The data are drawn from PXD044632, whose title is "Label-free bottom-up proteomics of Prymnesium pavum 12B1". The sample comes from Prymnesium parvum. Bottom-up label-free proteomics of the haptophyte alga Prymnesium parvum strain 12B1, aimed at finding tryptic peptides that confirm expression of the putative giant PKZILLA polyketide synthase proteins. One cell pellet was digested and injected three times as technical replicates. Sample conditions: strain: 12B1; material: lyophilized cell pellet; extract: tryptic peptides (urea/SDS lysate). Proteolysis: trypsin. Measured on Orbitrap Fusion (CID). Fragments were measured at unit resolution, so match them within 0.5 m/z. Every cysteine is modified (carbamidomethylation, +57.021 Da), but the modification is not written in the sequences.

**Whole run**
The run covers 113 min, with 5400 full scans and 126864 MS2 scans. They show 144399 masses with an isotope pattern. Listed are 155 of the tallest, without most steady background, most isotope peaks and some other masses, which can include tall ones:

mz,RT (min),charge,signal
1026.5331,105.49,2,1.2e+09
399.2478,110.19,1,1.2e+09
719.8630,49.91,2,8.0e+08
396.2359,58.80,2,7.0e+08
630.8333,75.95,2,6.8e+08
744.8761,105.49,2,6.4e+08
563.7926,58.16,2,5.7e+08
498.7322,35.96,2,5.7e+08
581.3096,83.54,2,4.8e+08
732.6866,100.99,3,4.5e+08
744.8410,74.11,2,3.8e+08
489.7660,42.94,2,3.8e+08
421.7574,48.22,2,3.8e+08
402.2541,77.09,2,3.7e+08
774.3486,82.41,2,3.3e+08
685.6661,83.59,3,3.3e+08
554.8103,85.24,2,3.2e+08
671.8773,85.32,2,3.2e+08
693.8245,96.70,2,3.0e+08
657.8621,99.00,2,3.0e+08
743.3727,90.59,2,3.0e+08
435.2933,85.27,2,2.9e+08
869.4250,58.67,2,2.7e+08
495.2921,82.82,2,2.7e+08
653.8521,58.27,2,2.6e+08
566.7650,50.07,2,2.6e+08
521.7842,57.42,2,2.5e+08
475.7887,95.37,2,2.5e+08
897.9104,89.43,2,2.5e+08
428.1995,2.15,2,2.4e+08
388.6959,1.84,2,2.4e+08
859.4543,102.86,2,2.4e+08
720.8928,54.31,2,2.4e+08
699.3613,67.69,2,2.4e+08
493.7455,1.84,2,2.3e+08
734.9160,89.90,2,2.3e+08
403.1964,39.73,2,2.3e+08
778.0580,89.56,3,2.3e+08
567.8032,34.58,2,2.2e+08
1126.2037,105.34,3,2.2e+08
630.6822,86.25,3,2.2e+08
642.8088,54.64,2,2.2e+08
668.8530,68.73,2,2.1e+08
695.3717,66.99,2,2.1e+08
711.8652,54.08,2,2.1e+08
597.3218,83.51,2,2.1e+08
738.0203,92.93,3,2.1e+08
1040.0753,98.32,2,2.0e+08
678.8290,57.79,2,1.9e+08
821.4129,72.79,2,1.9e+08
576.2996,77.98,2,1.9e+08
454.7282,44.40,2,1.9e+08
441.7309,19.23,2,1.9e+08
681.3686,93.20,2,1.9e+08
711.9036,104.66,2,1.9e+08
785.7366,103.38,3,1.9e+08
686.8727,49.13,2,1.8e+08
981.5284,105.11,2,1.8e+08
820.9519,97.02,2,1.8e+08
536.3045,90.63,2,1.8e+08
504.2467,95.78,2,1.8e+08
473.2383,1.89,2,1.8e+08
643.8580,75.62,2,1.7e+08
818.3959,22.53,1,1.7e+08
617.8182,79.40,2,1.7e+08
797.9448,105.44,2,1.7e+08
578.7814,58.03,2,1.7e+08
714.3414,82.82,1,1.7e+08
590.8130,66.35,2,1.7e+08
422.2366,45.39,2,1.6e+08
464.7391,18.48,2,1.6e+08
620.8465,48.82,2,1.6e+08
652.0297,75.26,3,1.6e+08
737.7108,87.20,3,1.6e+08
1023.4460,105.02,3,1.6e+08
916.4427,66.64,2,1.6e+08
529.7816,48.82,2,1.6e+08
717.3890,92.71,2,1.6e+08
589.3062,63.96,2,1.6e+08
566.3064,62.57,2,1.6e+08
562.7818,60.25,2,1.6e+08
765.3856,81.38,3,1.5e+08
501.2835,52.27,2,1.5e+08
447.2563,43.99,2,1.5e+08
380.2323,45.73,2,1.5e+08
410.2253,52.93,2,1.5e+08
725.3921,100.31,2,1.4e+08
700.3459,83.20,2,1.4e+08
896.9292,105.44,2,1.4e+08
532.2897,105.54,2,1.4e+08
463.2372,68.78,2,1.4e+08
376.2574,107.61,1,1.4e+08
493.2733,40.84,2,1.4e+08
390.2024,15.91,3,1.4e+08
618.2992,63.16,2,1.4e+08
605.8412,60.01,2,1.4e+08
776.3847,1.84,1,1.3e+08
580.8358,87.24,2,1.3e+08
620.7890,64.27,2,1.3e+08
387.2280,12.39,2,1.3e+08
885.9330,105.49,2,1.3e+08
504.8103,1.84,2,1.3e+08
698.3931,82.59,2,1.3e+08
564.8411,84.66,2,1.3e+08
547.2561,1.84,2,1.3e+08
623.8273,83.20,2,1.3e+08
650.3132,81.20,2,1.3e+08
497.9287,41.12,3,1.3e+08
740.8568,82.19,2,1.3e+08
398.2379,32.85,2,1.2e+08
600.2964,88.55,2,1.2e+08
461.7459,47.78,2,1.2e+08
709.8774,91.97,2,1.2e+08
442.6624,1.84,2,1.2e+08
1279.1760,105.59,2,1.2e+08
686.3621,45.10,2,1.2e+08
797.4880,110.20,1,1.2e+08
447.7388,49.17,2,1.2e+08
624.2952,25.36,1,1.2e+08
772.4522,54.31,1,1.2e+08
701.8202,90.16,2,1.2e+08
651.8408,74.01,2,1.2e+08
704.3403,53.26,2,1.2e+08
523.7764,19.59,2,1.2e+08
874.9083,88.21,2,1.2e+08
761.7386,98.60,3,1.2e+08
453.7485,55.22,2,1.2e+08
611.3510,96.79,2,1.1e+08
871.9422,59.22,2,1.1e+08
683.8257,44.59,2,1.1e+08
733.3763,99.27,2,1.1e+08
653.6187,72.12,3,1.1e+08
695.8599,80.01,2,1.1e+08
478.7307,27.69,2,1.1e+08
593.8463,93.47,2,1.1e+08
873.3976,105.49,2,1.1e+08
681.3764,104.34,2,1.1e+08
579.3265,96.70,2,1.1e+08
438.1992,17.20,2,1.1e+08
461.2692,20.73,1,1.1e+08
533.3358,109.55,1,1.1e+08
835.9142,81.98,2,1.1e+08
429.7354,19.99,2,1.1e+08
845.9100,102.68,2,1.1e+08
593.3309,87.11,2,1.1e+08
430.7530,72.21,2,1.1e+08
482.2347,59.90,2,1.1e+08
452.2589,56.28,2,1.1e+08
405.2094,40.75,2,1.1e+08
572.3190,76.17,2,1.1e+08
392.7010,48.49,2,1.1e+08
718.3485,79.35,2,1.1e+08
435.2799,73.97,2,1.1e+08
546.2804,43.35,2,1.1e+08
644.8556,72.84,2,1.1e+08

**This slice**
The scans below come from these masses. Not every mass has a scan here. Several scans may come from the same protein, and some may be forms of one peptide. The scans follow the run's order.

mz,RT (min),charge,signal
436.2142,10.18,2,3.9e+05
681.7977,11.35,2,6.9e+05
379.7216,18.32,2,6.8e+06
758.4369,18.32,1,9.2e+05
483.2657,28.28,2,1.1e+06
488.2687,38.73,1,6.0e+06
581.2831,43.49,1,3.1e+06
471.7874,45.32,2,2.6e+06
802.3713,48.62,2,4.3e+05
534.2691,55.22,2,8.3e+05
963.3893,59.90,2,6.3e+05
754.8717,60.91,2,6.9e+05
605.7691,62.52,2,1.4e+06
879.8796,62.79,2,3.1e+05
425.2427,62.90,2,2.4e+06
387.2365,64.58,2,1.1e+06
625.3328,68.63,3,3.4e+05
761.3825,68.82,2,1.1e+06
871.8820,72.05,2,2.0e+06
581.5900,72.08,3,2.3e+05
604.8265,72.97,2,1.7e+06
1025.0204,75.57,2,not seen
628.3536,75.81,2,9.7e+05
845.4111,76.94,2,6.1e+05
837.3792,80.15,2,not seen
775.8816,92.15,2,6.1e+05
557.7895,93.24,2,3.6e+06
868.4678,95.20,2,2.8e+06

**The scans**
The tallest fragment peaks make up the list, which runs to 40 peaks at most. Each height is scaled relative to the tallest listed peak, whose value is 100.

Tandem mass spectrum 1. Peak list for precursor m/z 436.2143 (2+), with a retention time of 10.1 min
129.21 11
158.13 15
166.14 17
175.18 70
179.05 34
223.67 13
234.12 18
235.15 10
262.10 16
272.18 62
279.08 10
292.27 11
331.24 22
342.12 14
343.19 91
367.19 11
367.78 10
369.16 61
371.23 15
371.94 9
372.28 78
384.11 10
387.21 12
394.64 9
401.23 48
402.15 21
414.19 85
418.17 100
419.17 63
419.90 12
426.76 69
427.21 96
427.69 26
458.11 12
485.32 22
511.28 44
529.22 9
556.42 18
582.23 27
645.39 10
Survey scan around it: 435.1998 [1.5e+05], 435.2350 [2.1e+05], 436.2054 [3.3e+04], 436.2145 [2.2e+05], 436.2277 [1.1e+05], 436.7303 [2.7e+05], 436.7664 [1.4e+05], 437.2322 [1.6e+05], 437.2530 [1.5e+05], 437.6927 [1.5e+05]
Assignments:
175.18	y1
272.18	y2
343.19	y3
414.19	y4
485.32	y5
556.42	y6
371.94	y8++
387.21	b4
458.11	b5
529.22	b6
158.13	y1-NH3
369.16	b4-H2O
511.28	b6-H2O
582.23	b7-H2O
427.21	precursor-H2O++
Sequence: EGEAAAAPR
Estimated probability: 99%
Runners-up: none close
Source protein: Activator of Hsp90 ATPase AHSA1-like N-terminal domain-containing protein (AB1Y20_022376, A0AB34JG06)

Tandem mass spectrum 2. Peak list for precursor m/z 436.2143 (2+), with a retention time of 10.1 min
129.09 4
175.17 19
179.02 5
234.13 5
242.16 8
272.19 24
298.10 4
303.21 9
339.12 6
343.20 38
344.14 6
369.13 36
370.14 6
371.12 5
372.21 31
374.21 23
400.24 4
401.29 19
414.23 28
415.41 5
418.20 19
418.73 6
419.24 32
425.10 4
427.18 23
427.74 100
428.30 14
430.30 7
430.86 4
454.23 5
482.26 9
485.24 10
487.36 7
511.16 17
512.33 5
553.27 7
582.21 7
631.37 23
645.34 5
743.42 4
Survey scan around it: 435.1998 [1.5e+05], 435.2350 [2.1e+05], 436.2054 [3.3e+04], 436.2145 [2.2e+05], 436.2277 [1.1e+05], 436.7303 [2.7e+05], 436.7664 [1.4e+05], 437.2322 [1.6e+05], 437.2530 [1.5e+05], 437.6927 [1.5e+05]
Same precursor as scan 1 and at about the same time. The peaks in common include scan 1's y1, y2, y3, y4 and y5.
Assignments:
175.17	y1
272.19	y2
343.20	y3
414.23	y4
485.24	y5
298.10	b3-H2O
369.13	b4-H2O
511.16	b6-H2O
582.21	b7-H2O
427.18	precursor-H2O++
415.41	y4 M+1
512.33	b6-H2O M+1
Sequence: EGEAAAAPR
Estimated probability: 99%
Runners-up: none close
Source protein: Activator of Hsp90 ATPase AHSA1-like N-terminal domain-containing protein (AB1Y20_022376, A0AB34JG06)

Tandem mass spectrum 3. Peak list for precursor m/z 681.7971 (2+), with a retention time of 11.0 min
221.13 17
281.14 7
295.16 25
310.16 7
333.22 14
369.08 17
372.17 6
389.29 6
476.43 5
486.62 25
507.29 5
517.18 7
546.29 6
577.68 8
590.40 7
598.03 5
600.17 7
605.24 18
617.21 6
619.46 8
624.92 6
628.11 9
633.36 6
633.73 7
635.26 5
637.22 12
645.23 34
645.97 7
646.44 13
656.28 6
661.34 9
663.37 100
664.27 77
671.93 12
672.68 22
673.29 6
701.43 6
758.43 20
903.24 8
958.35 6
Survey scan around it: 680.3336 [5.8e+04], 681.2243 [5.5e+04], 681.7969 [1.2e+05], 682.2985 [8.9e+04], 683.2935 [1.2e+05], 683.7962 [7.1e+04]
Assignments: none made
Sequence: no reliable match

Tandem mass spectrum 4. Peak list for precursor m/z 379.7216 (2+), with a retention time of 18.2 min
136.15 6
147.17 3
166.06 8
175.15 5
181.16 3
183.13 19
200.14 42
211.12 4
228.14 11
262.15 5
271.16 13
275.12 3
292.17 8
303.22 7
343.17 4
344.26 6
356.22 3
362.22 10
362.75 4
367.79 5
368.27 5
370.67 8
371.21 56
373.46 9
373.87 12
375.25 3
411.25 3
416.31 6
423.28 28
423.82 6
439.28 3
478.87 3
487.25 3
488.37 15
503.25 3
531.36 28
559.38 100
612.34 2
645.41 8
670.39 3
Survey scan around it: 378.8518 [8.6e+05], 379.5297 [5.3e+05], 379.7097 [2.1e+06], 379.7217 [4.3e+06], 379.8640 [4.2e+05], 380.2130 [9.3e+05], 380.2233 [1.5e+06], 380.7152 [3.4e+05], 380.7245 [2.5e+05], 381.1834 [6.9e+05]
Assignments:
147.17	y1
262.15	y2
375.25	y3
488.37	y4
559.38	y5
344.26	y6++
200.14	b2
271.16	b3
612.34	b6
670.39	y6-NH3
183.13	b2-NH3
356.22	a4
371.21	precursor-H2O++
Sequence: AQAIIDK
Estimated probability: 85%
Runners-up: AQALIDK, 15%
Source protein: 30S ribosomal protein S20 (AB1Y20_015452, A0AB34K1J3)

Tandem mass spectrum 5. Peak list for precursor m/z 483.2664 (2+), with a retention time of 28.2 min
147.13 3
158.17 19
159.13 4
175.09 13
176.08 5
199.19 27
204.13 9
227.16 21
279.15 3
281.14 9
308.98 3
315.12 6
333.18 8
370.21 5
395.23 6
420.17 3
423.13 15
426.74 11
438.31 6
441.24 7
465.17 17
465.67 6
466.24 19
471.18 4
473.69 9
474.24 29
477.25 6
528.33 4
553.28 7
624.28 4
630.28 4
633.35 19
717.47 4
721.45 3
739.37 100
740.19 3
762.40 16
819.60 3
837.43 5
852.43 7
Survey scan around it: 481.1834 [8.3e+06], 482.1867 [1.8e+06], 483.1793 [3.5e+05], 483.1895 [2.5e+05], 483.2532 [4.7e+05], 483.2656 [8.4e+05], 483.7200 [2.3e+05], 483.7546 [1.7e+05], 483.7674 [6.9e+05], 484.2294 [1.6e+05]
Assignments:
147.13	y1
438.31	y3
553.28	y4
739.37	y6
370.21	y6++
852.43	y7
426.74	y7++
227.16	b2
528.33	b5
420.17	y3-H2O
721.45	y6-H2O
395.23	b4-H2O
199.19	a2
474.24	precursor-H2O++
740.19	y6 M+1
Sequence: LLGEDYKK
Estimated probability: 99%
Runners-up: none close
Source protein: Uncharacterized protein (AB1Y20_020005, A0AB34JSF3)

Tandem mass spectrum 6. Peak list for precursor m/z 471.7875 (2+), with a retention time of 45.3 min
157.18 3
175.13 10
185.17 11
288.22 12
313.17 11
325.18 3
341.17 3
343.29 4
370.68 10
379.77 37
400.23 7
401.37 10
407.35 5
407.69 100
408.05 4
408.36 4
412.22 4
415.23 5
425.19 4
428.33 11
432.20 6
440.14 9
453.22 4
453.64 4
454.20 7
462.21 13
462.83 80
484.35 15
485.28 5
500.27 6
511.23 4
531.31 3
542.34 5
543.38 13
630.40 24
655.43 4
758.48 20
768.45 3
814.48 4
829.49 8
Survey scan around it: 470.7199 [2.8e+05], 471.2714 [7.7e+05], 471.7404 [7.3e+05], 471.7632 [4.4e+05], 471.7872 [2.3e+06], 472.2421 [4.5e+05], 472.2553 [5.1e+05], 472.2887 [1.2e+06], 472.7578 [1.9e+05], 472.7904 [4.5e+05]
Assignments:
175.13	y1
288.22	y2
401.37	y3
543.38	y5
630.40	y6
758.48	y7
379.77	y7++
829.49	y8
415.23	y8++
185.17	b2
313.17	b3
400.23	b4
542.34	b6
655.43	b7
768.45	b8
453.22	b5-H2O
454.20	b5-NH3
462.83	precursor-H2O++
Sequence: LAQSAAILR
Estimated probability: 99%
Runners-up: none close
Source protein: Glutathione transferase (AB1Y20_008633, A0AB34IUG0)

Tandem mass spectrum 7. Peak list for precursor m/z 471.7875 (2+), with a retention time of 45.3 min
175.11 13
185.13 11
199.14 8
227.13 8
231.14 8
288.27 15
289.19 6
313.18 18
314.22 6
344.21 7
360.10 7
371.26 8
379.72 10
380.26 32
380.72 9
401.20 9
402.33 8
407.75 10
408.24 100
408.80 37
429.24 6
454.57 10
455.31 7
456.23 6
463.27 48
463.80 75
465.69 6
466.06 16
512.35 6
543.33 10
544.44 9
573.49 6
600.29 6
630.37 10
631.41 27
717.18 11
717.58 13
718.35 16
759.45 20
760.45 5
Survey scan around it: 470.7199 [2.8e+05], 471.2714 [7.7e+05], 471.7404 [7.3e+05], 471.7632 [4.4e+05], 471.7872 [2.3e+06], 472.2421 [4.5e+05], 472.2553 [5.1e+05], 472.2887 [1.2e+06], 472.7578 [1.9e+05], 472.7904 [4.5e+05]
Same precursor as scan 6 and at about the same time. Shared peaks include that scan's b2, b3, y1, y2, y3, y5, y6 and y7++.
Assignments:
175.11	y1
288.27	y2
401.20	y3
543.33	y5
630.37	y6
379.72	y7++
185.13	b2
313.18	b3
455.31	y4-NH3
Sequence: LAQSAAILR
Estimated probability: 99%
Runners-up: none close
Source protein: Glutathione transferase (AB1Y20_008633, A0AB34IUG0)

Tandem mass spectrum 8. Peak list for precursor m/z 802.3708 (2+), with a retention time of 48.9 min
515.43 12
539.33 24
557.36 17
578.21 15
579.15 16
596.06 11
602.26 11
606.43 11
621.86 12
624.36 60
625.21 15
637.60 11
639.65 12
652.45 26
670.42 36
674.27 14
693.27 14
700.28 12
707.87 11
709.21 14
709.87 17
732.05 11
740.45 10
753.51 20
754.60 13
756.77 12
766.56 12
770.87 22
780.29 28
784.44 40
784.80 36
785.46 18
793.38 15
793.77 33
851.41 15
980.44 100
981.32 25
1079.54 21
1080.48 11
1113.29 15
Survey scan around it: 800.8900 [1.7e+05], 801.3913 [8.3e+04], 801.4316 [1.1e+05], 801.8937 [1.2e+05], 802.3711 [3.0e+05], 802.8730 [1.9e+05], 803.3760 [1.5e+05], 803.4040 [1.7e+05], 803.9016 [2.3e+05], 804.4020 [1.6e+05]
Assignments:
578.21	y6
693.27	y7
780.29	y8
851.41	y9
980.44	y10
1079.54	y11
624.36	b7
753.51	b8
606.43	b7-H2O
793.77	precursor-H2O++
625.21	b7 M+1
754.60	b8 M+1
981.32	y10 M+1
1080.48	y11 M+1
Sequence: GEAGPLVEASDSSAEGK
Estimated probability: 99%
Runners-up: none close
Source protein: ACB domain-containing protein (AB1Y20_017153, A0AB34IBQ0)

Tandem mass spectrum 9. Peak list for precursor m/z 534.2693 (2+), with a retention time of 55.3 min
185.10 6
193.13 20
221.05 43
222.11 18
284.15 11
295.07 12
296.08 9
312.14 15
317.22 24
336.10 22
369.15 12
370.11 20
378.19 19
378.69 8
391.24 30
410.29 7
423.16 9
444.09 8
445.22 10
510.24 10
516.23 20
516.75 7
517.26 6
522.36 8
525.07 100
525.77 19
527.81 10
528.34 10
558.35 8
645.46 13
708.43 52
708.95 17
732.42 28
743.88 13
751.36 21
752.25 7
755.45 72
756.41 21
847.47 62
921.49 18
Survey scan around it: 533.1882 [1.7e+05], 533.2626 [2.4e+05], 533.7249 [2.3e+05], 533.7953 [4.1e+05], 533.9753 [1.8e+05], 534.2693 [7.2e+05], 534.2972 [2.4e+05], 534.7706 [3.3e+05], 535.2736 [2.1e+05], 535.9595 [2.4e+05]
Assignments:
317.22	y3
445.22	y4
558.35	y5
645.46	y6
732.42	y7
847.47	y8
221.05	b2
336.10	b3
423.16	b4
510.24	b5
751.36	b7
921.49	b9
193.13	a2
525.07	precursor-H2O++
752.25	b7 M+1
Sequence: GYDSSLQGLK
Estimated probability: 99%
Runners-up: none close
Source protein: Uncharacterized protein (AB1Y20_000038, A0AB34K6Z7)

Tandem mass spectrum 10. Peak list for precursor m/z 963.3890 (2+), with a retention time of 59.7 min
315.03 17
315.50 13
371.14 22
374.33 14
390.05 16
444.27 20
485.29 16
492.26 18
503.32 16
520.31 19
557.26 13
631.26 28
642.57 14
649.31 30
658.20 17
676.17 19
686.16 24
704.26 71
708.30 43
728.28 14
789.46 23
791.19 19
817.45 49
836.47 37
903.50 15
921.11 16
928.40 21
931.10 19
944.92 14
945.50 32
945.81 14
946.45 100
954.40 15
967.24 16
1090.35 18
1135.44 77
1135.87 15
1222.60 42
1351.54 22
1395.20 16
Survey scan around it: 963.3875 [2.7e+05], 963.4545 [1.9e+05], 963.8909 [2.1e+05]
Assignments:
492.26	y4
708.30	y6
836.47	y7
1135.44	y10
1222.60	y11
1351.54	y12
704.26	b6
791.19	b7
1090.35	b10
789.46	y14-H2O++
557.26	b5-H2O
686.16	b6-H2O
676.17	a6 or y12++
954.40	precursor-H2O++
Sequence: GWSDEESPAMQSESTER
Estimated probability: 90%
Runners-up: none close
Source protein: Uncharacterized protein (AB1Y20_010170, A0AB34K618)

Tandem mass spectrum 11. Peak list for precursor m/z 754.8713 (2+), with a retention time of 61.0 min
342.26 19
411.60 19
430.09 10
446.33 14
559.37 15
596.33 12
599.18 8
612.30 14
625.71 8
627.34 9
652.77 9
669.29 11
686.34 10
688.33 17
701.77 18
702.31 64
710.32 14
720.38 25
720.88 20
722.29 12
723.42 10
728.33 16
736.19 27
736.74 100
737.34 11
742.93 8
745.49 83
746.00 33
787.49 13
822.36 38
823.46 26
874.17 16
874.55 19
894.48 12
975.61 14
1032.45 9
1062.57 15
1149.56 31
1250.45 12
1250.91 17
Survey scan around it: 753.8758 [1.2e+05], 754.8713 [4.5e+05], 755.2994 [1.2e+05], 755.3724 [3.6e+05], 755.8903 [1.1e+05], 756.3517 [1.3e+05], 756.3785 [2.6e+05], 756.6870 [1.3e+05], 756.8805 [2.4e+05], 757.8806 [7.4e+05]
Assignments:
446.33	y4
559.37	y5
688.33	y6
787.49	y7
874.55	y8
975.61	y9
1062.57	y10
1149.56	y11
669.29	y13++
722.29	b8
342.26	b4-H2O
430.09	b5-NH3
745.49	precursor-H2O++
Sequence: NGSTSSTSVELDLAK
Estimated probability: 99%
Runners-up: none close
Source protein: Bromo domain-containing protein (AB1Y20_012821, A0AB34IMK1)

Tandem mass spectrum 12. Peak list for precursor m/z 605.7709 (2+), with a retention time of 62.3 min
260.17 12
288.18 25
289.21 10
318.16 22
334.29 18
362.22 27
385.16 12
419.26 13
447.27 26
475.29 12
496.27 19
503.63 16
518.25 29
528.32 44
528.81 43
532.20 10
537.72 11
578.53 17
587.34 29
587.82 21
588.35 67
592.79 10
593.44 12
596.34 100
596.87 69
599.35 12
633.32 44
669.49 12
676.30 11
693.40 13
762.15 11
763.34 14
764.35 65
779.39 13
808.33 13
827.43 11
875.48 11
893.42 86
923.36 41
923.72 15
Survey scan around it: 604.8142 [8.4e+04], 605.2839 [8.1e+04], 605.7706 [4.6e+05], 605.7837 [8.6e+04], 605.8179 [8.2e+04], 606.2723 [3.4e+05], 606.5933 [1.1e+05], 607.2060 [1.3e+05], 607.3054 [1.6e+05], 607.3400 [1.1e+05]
Assignments:
518.25	y4
633.32	y5
764.35	y6
893.42	y7
318.16	b3
447.27	b4
693.40	b6
808.33	b7
385.16	y3-H2O
419.26	a4
596.34	precursor-H2O++
Sequence: FGIEMDDQQK
Estimated probability: 99%
Runners-up: none close
Source protein: Glutathione transferase (AB1Y20_008633, A0AB34IUG0)

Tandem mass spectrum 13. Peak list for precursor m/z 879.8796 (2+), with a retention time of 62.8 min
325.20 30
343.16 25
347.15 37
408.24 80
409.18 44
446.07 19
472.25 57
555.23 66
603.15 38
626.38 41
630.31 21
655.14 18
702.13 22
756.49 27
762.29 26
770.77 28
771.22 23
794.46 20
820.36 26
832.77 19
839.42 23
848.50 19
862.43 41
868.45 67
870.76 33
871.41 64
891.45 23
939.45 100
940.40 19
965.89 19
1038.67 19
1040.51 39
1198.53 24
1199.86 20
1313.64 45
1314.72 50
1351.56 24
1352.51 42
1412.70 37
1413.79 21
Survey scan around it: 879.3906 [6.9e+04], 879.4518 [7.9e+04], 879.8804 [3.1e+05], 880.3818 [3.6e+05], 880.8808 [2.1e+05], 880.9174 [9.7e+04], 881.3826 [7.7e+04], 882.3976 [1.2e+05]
Assignments:
408.24	y3
555.23	y4
626.38	y5
868.45	y7
939.45	y8
1038.67	y9
1198.53	y10
1313.64	y11
1412.70	y12
770.77	y13++
347.15	b3
820.36	b7
891.45	b8
1351.56	b12
870.76	precursor-H2O++
940.40	y8 M+1
1413.79	y12 M+1
Sequence: M(+15.99)AQVDCVANQAFCTK
Estimated probability: 99%
Runners-up: none close
Source protein: Thioredoxin domain-containing protein (AB1Y20_008877, A0AB34IV45)

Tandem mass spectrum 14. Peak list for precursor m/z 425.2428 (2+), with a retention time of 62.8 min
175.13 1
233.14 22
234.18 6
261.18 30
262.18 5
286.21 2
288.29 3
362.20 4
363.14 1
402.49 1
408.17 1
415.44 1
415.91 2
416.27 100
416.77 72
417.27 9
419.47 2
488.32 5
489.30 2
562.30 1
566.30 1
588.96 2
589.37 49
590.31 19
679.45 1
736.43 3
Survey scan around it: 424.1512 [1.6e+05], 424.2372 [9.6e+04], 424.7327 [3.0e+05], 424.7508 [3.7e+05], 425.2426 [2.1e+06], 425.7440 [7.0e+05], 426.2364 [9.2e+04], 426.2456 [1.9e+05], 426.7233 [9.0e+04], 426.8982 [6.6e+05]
Assignments:
175.13	y1
288.29	y2
417.27	y3
488.32	y4
589.37	y5
736.43	y6
261.18	b2
362.20	b3
562.30	b5
286.21	y5-H2O++
233.14	a2
416.27	precursor-H2O++
363.14	b3 M+1
489.30	y4 M+1
590.31	y5 M+1
Sequence: LFTAELR
Estimated probability: 99%
Runners-up: none close
Source protein: Glutathione transferase (AB1Y20_008633, A0AB34IUG0)

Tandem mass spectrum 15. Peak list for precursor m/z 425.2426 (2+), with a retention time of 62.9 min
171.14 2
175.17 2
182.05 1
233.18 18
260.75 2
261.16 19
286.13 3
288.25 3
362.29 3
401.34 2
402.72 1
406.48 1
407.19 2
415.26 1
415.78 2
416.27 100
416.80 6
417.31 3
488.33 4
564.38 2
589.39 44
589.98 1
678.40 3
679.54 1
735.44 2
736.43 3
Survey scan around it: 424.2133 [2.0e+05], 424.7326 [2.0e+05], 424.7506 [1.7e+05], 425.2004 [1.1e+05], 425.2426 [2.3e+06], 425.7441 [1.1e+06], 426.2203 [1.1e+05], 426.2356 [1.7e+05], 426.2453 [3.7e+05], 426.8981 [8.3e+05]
Same precursor as scan 14 and at about the same time. Recurring here: scan 14's b2, b3, y1, y2, y3, y4, y5 and y6.
Assignments:
175.17	y1
288.25	y2
417.31	y3
488.33	y4
589.39	y5
736.43	y6
261.16	b2
362.29	b3
286.13	y5-H2O++
233.18	a2
416.27	precursor-H2O++
Sequence: LFTAELR
Estimated probability: 99%
Runners-up: none close
Source protein: Glutathione transferase (AB1Y20_008633, A0AB34IUG0)

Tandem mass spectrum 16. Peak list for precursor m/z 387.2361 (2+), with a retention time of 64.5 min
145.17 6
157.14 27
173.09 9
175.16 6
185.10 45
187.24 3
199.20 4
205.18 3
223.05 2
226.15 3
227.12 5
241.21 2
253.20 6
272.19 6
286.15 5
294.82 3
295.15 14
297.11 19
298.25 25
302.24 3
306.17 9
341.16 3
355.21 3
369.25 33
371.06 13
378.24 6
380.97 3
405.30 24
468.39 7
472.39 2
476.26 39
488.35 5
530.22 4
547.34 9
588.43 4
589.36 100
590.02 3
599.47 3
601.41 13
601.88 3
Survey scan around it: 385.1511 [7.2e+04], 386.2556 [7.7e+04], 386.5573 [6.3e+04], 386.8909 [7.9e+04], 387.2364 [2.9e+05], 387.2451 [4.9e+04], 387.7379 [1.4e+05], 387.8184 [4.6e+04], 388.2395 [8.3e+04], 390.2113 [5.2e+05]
Assignments:
175.16	y1
306.17	y2
405.30	y3
476.26	y4
589.36	y5
295.15	y5++
185.10	b2
298.25	b3
369.25	b4
468.39	b5
599.47	b6
157.14	a2 or y1-H2O
Sequence: ALLAVMR
Estimated probability: 95%
Runners-up: none close
Source protein: Uncharacterized protein (AB1Y20_010170, A0AB34K618)

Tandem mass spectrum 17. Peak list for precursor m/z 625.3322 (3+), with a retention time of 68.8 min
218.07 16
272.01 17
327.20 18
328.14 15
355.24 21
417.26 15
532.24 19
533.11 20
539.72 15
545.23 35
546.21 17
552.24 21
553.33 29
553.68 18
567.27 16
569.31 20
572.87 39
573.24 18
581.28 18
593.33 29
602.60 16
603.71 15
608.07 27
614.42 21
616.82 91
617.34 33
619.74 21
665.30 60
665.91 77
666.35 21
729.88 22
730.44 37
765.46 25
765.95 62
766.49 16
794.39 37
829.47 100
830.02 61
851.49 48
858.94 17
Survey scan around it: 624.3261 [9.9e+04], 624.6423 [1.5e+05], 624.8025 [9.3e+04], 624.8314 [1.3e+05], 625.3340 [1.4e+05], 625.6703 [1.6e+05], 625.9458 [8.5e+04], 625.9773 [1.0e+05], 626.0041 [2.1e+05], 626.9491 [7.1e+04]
Assignments:
545.23	y5
730.44	y8
593.33	y13++
572.87	b11++
665.30	b14++
729.88	b15++
765.46	b16++
327.20	y3-H2O
546.21	y5 M+1
Sequence: LLDLSFTSLGPAGGEAIGR
Estimated probability: 60%
Runners-up: none close
Source protein: Uncharacterized protein (AB1Y20_022800, A0AB34JET9), if the peptide is right

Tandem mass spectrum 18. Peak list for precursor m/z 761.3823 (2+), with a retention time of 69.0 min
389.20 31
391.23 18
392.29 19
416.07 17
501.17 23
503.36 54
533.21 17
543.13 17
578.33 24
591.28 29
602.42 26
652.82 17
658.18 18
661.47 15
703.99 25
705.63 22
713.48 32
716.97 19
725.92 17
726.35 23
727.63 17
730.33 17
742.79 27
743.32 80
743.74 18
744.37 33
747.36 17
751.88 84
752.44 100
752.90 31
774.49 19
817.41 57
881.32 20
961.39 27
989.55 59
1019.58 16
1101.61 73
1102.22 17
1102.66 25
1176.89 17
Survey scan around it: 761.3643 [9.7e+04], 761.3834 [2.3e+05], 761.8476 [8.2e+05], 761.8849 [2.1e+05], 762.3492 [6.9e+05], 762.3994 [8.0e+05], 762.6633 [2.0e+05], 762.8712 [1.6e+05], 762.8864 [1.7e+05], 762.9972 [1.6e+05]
Assignments:
503.36	y4
602.42	y5
730.33	y6
817.41	y7
989.55	y9
533.21	b5
1019.58	b10
713.48	y6-NH3
752.44	precursor-H2O++
Sequence: FNGDVTASQVSQLR
Estimated probability: 90%
Runners-up: none close
Source protein: Peptidase S49 domain-containing protein (AB1Y20_006471, A0AB34IYK5)

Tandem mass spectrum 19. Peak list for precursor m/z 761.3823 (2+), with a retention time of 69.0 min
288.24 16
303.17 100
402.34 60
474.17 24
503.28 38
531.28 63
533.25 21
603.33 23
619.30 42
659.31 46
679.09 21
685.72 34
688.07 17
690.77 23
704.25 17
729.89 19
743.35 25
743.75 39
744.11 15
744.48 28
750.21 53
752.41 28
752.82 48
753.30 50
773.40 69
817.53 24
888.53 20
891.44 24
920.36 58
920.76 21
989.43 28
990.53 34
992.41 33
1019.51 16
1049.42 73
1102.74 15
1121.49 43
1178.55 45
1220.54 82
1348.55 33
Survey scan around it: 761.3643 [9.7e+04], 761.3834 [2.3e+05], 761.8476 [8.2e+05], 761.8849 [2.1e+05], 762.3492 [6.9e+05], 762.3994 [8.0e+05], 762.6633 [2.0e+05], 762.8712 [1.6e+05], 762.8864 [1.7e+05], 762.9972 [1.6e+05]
Same precursor as scan 18 and at about the same time. The peaks in common include scan 18's b5, b10, y4, y7 and y9.
Assignments:
288.24	y2
503.28	y4
817.53	y7
888.53	y8
989.43	y9
533.25	b5
920.36	b9
1019.51	b10
679.09	y13-H2O++
688.07	y13++ or b7-NH3
752.41	precursor-H2O++
753.30	precursor-NH3++
Sequence: FNGDVTASQVSQLR
Estimated probability: 99%
Runners-up: none close
Source protein: Peptidase S49 domain-containing protein (AB1Y20_006471, A0AB34IYK5)

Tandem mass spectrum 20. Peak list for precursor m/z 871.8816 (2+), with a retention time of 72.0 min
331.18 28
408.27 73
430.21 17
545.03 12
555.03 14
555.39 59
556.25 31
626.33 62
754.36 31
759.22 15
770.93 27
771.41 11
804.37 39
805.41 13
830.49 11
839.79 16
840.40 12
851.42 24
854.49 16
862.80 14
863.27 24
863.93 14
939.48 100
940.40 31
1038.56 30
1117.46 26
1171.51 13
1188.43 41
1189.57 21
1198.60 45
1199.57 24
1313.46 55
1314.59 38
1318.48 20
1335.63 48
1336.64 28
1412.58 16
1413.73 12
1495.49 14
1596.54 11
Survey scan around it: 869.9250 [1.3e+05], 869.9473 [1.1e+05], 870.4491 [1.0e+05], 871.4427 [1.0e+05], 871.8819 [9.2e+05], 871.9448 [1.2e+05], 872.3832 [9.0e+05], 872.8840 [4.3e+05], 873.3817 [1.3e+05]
Relative to scan 13, the neutral mass is about 16.00 Da lighter. Recurring here: scan 13's y4, y5, y8, y9, y10, y11, y12 and y13++. Moved by the same mass: that scan's b3 to 331.18, b7 to 804.37, b12 to 1335.63.
Assignments:
408.27	y3
555.39	y4
626.33	y5
754.36	y6
939.48	y8
1038.56	y9
1198.60	y10
1313.46	y11
1412.58	y12
770.93	y13++
331.18	b3
430.21	b4
804.37	b7
1117.46	b10
1188.43	b11
1335.63	b12
1596.54	b14
851.42	y7-NH3
1171.51	b11-NH3
862.80	precursor-H2O++
805.41	b7 M+1
940.40	y8 M+1
1189.57	b11 M+1
1199.57	y10 M+1
1314.59	y11 M+1
1336.64	b12 M+1
1413.73	y12 M+1
Sequence: MAQVDCVANQAFCTK
Estimated probability: 99%
Runners-up: none close
Source protein: Thioredoxin domain-containing protein (AB1Y20_008877, A0AB34IV45)

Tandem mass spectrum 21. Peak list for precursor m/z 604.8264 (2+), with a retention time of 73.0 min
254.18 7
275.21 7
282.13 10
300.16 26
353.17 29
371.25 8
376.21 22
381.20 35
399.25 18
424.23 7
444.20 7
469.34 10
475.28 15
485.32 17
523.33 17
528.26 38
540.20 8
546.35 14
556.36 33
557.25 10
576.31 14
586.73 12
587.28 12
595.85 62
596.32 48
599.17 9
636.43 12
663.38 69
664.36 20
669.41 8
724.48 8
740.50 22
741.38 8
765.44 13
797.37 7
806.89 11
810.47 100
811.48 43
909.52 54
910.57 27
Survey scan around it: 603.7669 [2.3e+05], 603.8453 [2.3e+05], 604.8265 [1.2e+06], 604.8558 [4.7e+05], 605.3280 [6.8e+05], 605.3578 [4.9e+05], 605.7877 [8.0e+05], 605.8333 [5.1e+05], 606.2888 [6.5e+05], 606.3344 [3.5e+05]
Assignments:
275.21	y3
376.21	y4
475.28	y5
576.31	y6
663.38	y7
810.47	y8
909.52	y9
540.20	y11++
300.16	b3
399.25	b4
546.35	b5
282.13	b3-H2O
381.20	b4-H2O
528.26	b5-H2O
371.25	a4
595.85	precursor-H2O++
664.36	y7 M+1
811.48	y8 M+1
910.57	y9 M+1
Sequence: EGIVFSTVTAGK
Estimated probability: 99%
Runners-up: none close
Source protein: Peptidase S49 domain-containing protein (AB1Y20_006471, A0AB34IYK5)

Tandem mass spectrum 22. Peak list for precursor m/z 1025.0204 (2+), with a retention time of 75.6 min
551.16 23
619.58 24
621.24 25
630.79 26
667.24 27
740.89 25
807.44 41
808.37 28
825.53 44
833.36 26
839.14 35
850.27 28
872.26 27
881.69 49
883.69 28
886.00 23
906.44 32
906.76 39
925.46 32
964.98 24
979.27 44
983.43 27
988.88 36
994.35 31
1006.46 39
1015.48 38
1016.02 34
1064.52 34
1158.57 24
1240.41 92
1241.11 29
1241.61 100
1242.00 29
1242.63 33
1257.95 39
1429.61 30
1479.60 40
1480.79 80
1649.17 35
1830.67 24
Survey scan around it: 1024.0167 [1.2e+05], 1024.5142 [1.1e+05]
Assignments:
1240.41	y12
621.24	y12++
1479.60	y15
740.89	y15++
807.44	b9
551.16	b6-NH3
983.43	b11-H2O
Sequence: QAEAPAPAAPPADASELEIAK picked at isotope +2
Estimated probability: 35%
Runners-up: none close
Source protein: ACB domain-containing protein (AB1Y20_017153, A0AB34IBQ0), if the peptide is right

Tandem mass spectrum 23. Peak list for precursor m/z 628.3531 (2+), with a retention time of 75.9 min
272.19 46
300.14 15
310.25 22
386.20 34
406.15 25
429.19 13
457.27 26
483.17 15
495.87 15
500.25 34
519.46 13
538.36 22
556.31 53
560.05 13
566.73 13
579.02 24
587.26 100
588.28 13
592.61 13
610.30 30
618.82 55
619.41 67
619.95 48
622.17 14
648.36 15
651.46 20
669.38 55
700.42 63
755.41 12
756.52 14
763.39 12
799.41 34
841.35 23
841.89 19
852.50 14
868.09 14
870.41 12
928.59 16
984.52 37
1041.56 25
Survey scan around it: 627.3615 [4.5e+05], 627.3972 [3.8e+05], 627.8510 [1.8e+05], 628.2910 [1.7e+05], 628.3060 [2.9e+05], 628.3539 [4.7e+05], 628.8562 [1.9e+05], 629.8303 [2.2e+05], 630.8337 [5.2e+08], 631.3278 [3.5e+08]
Assignments:
272.19	y2
386.20	y3
500.25	y4
587.26	y5
700.42	y6
799.41	y7
928.59	y8
1041.56	y9
457.27	b4
556.31	b5
669.38	b6
756.52	b7
870.41	b8
984.52	b9
483.17	y4-NH3
310.25	b3-H2O
538.36	b5-H2O
651.46	b6-H2O
852.50	b8-H2O
300.14	a3
429.19	a4
619.41	precursor-H2O++
588.28	y5 M+1
Sequence: ITLEVLSNNPR
Estimated probability: 99%
Runners-up: none close
Source protein: N-acetyltransferase domain-containing protein (AB1Y20_015432, A0AB34K0W6)

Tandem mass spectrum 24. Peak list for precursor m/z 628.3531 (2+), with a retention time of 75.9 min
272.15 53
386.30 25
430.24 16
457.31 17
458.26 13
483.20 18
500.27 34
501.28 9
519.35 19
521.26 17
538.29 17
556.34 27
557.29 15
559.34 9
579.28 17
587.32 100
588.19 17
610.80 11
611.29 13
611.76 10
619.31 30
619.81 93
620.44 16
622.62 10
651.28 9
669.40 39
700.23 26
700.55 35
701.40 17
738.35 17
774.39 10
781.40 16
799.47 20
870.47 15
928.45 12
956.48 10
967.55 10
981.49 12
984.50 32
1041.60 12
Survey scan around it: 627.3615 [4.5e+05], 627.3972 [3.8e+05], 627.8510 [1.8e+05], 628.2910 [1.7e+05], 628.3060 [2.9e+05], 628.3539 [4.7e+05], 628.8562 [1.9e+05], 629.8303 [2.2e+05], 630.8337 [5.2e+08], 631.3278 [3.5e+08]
The same precursor as scan 23 and at about the same time. Shared peaks include that scan's y2, y3, y4, y5, y6, y7, y8 and y9.
Assignments:
272.15	y2
386.30	y3
500.27	y4
587.32	y5
700.55	y6
799.47	y7
928.45	y8
1041.60	y9
521.26	y9++
457.31	b4
556.34	b5
669.40	b6
870.47	b8
984.50	b9
483.20	y4-NH3
781.40	y7-H2O
538.29	b5-H2O
738.35	b7-H2O
967.55	b9-NH3
619.31	precursor-H2O++
501.28	y4 M+1
588.19	y5 M+1
701.40	y6 M+1
Sequence: ITLEVLSNNPR
Estimated probability: 99%
Runners-up: none close
Source protein: N-acetyltransferase domain-containing protein (AB1Y20_015432, A0AB34K0W6)

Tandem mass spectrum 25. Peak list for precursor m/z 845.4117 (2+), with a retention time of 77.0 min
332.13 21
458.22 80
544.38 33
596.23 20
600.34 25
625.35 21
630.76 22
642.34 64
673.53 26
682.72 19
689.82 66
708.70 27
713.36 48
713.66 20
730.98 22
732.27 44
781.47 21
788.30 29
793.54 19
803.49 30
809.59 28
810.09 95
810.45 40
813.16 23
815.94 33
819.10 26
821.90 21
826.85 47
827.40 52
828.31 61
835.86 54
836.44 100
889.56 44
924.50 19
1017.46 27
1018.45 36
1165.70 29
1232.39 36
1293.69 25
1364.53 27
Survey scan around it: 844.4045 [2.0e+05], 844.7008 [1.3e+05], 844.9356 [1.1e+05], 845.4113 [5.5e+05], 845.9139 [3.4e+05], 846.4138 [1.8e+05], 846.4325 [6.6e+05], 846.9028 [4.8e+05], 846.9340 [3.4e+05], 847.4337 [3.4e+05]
Assignments:
458.22	y3
788.30	y6
889.56	y7
1018.45	y8
1293.69	y10
1364.53	y11
682.72	y11++
732.27	y12++
1017.46	b9
836.44	precursor-H2O++
Sequence: ILVAQM(+15.99)ETDTNPWR
Estimated probability: 99%
Runners-up: none close
Source protein: Uncharacterized protein (AB1Y20_010170, A0AB34K618)

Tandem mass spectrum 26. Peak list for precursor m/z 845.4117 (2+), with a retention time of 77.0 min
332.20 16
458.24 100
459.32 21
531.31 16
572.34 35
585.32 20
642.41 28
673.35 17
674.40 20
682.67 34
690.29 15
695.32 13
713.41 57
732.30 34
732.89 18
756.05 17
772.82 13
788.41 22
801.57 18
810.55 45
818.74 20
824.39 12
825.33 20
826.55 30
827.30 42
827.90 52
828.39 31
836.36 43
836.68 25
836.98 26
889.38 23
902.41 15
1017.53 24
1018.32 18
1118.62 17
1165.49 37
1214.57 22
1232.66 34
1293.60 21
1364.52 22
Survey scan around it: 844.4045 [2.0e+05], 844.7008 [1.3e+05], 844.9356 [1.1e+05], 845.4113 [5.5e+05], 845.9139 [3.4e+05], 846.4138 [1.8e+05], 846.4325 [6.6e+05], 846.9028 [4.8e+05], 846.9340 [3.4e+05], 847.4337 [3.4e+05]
Same precursor as scan 25 and at about the same time. Shared peaks include that scan's b9, y3, y6, y7, y10, y11, y11++ and y12++.
Assignments:
458.24	y3
572.34	y4
673.35	y5
788.41	y6
889.38	y7
1165.49	y9
1293.60	y10
1364.52	y11
682.67	y11++
732.30	y12++
801.57	b7
902.41	b8
1017.53	b9
1118.62	b10
1232.66	b11
1214.57	b11-H2O
836.36	precursor-H2O++
459.32	y3 M+1
Sequence: ILVAQM(+15.99)ETDTNPWR
Estimated probability: 99%
Runners-up: none close
Source protein: Uncharacterized protein (AB1Y20_010170, A0AB34K618)

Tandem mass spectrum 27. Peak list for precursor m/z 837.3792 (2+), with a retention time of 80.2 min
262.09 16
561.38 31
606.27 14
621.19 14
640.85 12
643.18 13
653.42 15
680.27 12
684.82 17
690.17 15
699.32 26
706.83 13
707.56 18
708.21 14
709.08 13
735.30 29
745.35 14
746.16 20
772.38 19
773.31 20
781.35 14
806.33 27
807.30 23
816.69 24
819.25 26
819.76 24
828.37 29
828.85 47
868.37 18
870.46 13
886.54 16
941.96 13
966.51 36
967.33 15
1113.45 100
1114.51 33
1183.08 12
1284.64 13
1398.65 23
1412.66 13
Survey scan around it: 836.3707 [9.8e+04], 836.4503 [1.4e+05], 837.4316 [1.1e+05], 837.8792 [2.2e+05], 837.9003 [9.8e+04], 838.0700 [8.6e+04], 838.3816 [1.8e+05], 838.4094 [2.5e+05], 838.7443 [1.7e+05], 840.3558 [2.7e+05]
Assignments:
262.09	y2
606.27	y5
735.30	y6
806.33	y7
966.51	y8
1113.45	y9
699.32	y13++
561.38	b6
708.21	b7
868.37	b8
1412.66	b13
828.85	precursor-H2O++
967.33	y8 M+1
1114.51	y9 M+1
Sequence: YIGGGIFCAENTESR
Estimated probability: 99%
Runners-up: none close
Source protein: Uncharacterized protein (AB1Y20_020343, A0AB34JWN9)

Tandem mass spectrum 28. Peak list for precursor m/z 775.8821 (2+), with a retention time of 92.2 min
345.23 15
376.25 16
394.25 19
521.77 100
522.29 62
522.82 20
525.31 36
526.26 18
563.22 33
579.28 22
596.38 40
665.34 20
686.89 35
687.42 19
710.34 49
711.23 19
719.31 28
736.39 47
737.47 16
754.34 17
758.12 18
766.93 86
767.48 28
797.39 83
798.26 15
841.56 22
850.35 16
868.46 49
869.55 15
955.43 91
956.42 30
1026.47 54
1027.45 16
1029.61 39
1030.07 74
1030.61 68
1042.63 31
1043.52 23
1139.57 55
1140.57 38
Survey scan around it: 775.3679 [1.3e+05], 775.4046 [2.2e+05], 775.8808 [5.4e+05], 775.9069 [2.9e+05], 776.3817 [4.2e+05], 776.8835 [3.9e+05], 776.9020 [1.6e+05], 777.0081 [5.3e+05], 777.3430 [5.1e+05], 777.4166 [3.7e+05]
Assignments:
563.22	y4
710.34	y5
797.39	y6
868.46	y7
955.43	y8
1026.47	y9
1139.57	y10
525.31	b5
596.38	b6
754.34	b8
841.56	b9
850.35	y7-H2O
394.25	b4-H2O
579.28	b6-NH3
665.34	b7-H2O
736.39	b8-H2O
766.93	precursor-H2O++
711.23	y5 M+1
737.47	b8-H2O M+1
798.26	y6 M+1
869.55	y7 M+1
956.42	y8 M+1
1027.45	y9 M+1
1140.57	y10 M+1
Sequence: NPSILASASFCDLR
Estimated probability: 99%
Runners-up: none close
Source protein: Calmodulin (AB1Y20_022255, A0AB34JFT2)

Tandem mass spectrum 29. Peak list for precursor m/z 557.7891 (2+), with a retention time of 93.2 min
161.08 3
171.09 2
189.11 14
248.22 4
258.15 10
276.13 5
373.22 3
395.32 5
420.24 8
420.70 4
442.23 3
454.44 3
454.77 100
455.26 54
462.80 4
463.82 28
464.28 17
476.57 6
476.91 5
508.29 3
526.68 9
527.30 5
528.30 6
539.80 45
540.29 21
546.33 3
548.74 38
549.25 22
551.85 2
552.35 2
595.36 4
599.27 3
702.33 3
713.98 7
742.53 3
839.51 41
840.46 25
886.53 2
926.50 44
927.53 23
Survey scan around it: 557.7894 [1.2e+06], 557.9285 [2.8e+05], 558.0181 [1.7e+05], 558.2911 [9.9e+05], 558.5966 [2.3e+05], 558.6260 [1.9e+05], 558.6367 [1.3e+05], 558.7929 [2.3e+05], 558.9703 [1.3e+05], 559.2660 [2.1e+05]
Assignments:
395.32	y3
508.29	y4
595.36	y5
742.53	y6
839.51	y7
420.24	y7++
926.50	y8
463.82	y8++
189.11	b2
276.13	b3
373.22	b4
454.77	y8-H2O++
171.09	b2-H2O
258.15	b3-H2O
702.33	b7-H2O
161.08	a2
548.74	precursor-H2O++
840.46	y7 M+1
927.53	y8 M+1
Sequence: TSSPFSLFTK
Estimated probability: 99%
Runners-up: none close
Source protein: a variant or close relative of Uncharacterized protein (AB1Y20_020005, A0AB34JSF3)

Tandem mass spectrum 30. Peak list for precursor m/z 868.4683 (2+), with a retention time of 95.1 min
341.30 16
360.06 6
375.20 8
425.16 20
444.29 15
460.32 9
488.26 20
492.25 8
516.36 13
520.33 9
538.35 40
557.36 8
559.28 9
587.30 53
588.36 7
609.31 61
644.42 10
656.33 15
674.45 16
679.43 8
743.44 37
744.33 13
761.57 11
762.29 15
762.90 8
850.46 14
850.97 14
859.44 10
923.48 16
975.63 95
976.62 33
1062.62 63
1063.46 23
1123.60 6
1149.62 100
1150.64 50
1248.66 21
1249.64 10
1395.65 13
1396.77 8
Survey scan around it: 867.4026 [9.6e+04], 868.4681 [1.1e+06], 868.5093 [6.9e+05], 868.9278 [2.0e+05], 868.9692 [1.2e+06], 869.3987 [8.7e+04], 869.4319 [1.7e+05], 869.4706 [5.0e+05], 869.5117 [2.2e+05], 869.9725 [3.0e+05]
Assignments:
516.36	y4
679.43	y5
975.63	y8
1062.62	y9
1149.62	y10
1248.66	y11
1395.65	y12
762.29	y13++
341.30	b3
587.30	b5
674.45	b6
761.57	b7
656.33	b6-H2O
743.44	b7-H2O
460.32	a4
488.26	b4 or y8++
859.44	precursor-H2O++
588.36	b5 M+1
744.33	b7-H2O M+1
976.62	y8 M+1
1063.46	y9 M+1
1150.64	y10 M+1
1249.64	y11 M+1
1396.77	y12 M+1
Sequence: IVQFVSSPQAYELVR
Estimated probability: 99%
Runners-up: none close
Source protein: Uncharacterized protein (AB1Y20_010170, A0AB34K618)

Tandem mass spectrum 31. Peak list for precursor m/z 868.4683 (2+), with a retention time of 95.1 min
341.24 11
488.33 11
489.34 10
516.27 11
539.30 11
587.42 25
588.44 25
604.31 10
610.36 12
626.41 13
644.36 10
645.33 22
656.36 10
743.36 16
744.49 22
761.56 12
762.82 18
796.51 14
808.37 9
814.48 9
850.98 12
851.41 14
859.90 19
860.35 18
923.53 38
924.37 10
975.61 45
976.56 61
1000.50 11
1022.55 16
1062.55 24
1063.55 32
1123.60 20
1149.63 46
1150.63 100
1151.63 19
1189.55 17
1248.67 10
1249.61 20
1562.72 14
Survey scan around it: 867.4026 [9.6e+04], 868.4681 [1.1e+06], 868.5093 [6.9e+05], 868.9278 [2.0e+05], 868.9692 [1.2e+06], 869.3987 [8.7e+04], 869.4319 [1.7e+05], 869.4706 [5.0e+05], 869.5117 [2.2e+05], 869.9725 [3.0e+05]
Same precursor as scan 30 and at about the same time. Shared peaks include scan 30's b3, b5, b7, y4, y8, y9, y10 and y11.
Assignments:
516.27	y4
975.61	y8
1062.55	y9
1149.63	y10
1248.67	y11
341.24	b3
488.33	b4
587.42	b5
761.56	b7
656.36	b6-H2O
743.36	b7-H2O
744.49	b7-NH3
Sequence: IVQFVSSPQAYELVR
Estimated probability: 99%
Runners-up: none close
Source protein: Uncharacterized protein (AB1Y20_010170, A0AB34K618)

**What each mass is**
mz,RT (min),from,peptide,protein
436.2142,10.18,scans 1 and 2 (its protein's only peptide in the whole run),EGEAAAAPR,Activator of Hsp90 ATPase AHSA1-like N-terminal domain-containing protein (A0AB34JG06) (rests on one peptide)
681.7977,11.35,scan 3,unassigned,-
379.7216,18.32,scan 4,AQAIIDK,30S ribosomal protein S20 (A0AB34K1J3)
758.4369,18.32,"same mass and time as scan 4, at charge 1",AQAIIDK,30S ribosomal protein S20 (A0AB34K1J3)
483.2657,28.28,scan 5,LLGEDYKK,Uncharacterized protein (A0AB34JSF3)
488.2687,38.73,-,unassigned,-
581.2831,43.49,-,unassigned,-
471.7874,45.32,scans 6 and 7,LAQSAAILR,Glutathione transferase (A0AB34IUG0)
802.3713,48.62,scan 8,GEAGPLVEASDSSAEGK,ACB domain-containing protein (A0AB34IBQ0)
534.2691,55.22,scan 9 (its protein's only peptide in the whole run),GYDSSLQGLK,Uncharacterized protein (A0AB34K6Z7) (rests on one peptide)
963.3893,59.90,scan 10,GWSDEESPAMQSESTER,Uncharacterized protein (A0AB34K618)
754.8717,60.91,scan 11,NGSTSSTSVELDLAK,Bromo domain-containing protein (A0AB34IMK1)
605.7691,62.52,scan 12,FGIEMDDQQK,Glutathione transferase (A0AB34IUG0)
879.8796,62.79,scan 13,M(+15.99)AQVDCVANQAFCTK,Thioredoxin domain-containing protein (A0AB34IV45)
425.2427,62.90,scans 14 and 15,LFTAELR,Glutathione transferase (A0AB34IUG0)
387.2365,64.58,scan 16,ALLAVMR,Uncharacterized protein (A0AB34K618)
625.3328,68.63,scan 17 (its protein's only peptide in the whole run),LLDLSFTSLGPAGGEAIGR (uncertain),"Uncharacterized protein (A0AB34JET9), if the peptide is right (rests on one peptide)"
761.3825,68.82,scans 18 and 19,FNGDVTASQVSQLR,Peptidase S49 domain-containing protein (A0AB34IYK5)
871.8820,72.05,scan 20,MAQVDCVANQAFCTK,Thioredoxin domain-containing protein (A0AB34IV45)
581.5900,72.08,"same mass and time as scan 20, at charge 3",MAQVDCVANQAFCTK,Thioredoxin domain-containing protein (A0AB34IV45)
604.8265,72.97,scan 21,EGIVFSTVTAGK,Peptidase S49 domain-containing protein (A0AB34IYK5)
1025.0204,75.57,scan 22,QAEAPAPAAPPADASELEIAK picked at isotope +2 (only a guess),"ACB domain-containing protein (A0AB34IBQ0), if the peptide is right"
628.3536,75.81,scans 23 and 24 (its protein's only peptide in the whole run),ITLEVLSNNPR,N-acetyltransferase domain-containing protein (A0AB34K0W6) (rests on one peptide)
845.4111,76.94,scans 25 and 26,ILVAQM(+15.99)ETDTNPWR,Uncharacterized protein (A0AB34K618)
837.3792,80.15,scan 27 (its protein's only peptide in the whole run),YIGGGIFCAENTESR,Uncharacterized protein (A0AB34JWN9) (rests on one peptide)
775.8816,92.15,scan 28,NPSILASASFCDLR,Calmodulin (A0AB34JFT2)
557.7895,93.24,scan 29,TSSPFSLFTK,a variant or close relative of Uncharacterized protein (A0AB34JSF3)
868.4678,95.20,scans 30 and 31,IVQFVSSPQAYELVR,Uncharacterized protein (A0AB34K618)

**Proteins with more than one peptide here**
- Scans 5 and 29: 2 peptides of Uncharacterized protein (AB1Y20_020005, A0AB34JSF3) or of its close relatives.
- Scans 6, 7, 12, 14 and 15: 3 peptides of Glutathione transferase (AB1Y20_008633, A0AB34IUG0). These scans cover residues 77-85, 129-138 and 196-202 of its 233 residues.
- Scans 10, 16, 25, 26, 30 and 31: 4 peptides of Uncharacterized protein (AB1Y20_010170, A0AB34K618). These scans cover residues 96-102, 126-142 and 227-255 of its 285 residues.
- Scans 18, 19 and 21: 2 peptides of Peptidase S49 domain-containing protein (AB1Y20_006471, A0AB34IYK5). These scans cover residues 362-375 and 473-484 of its 673 residues.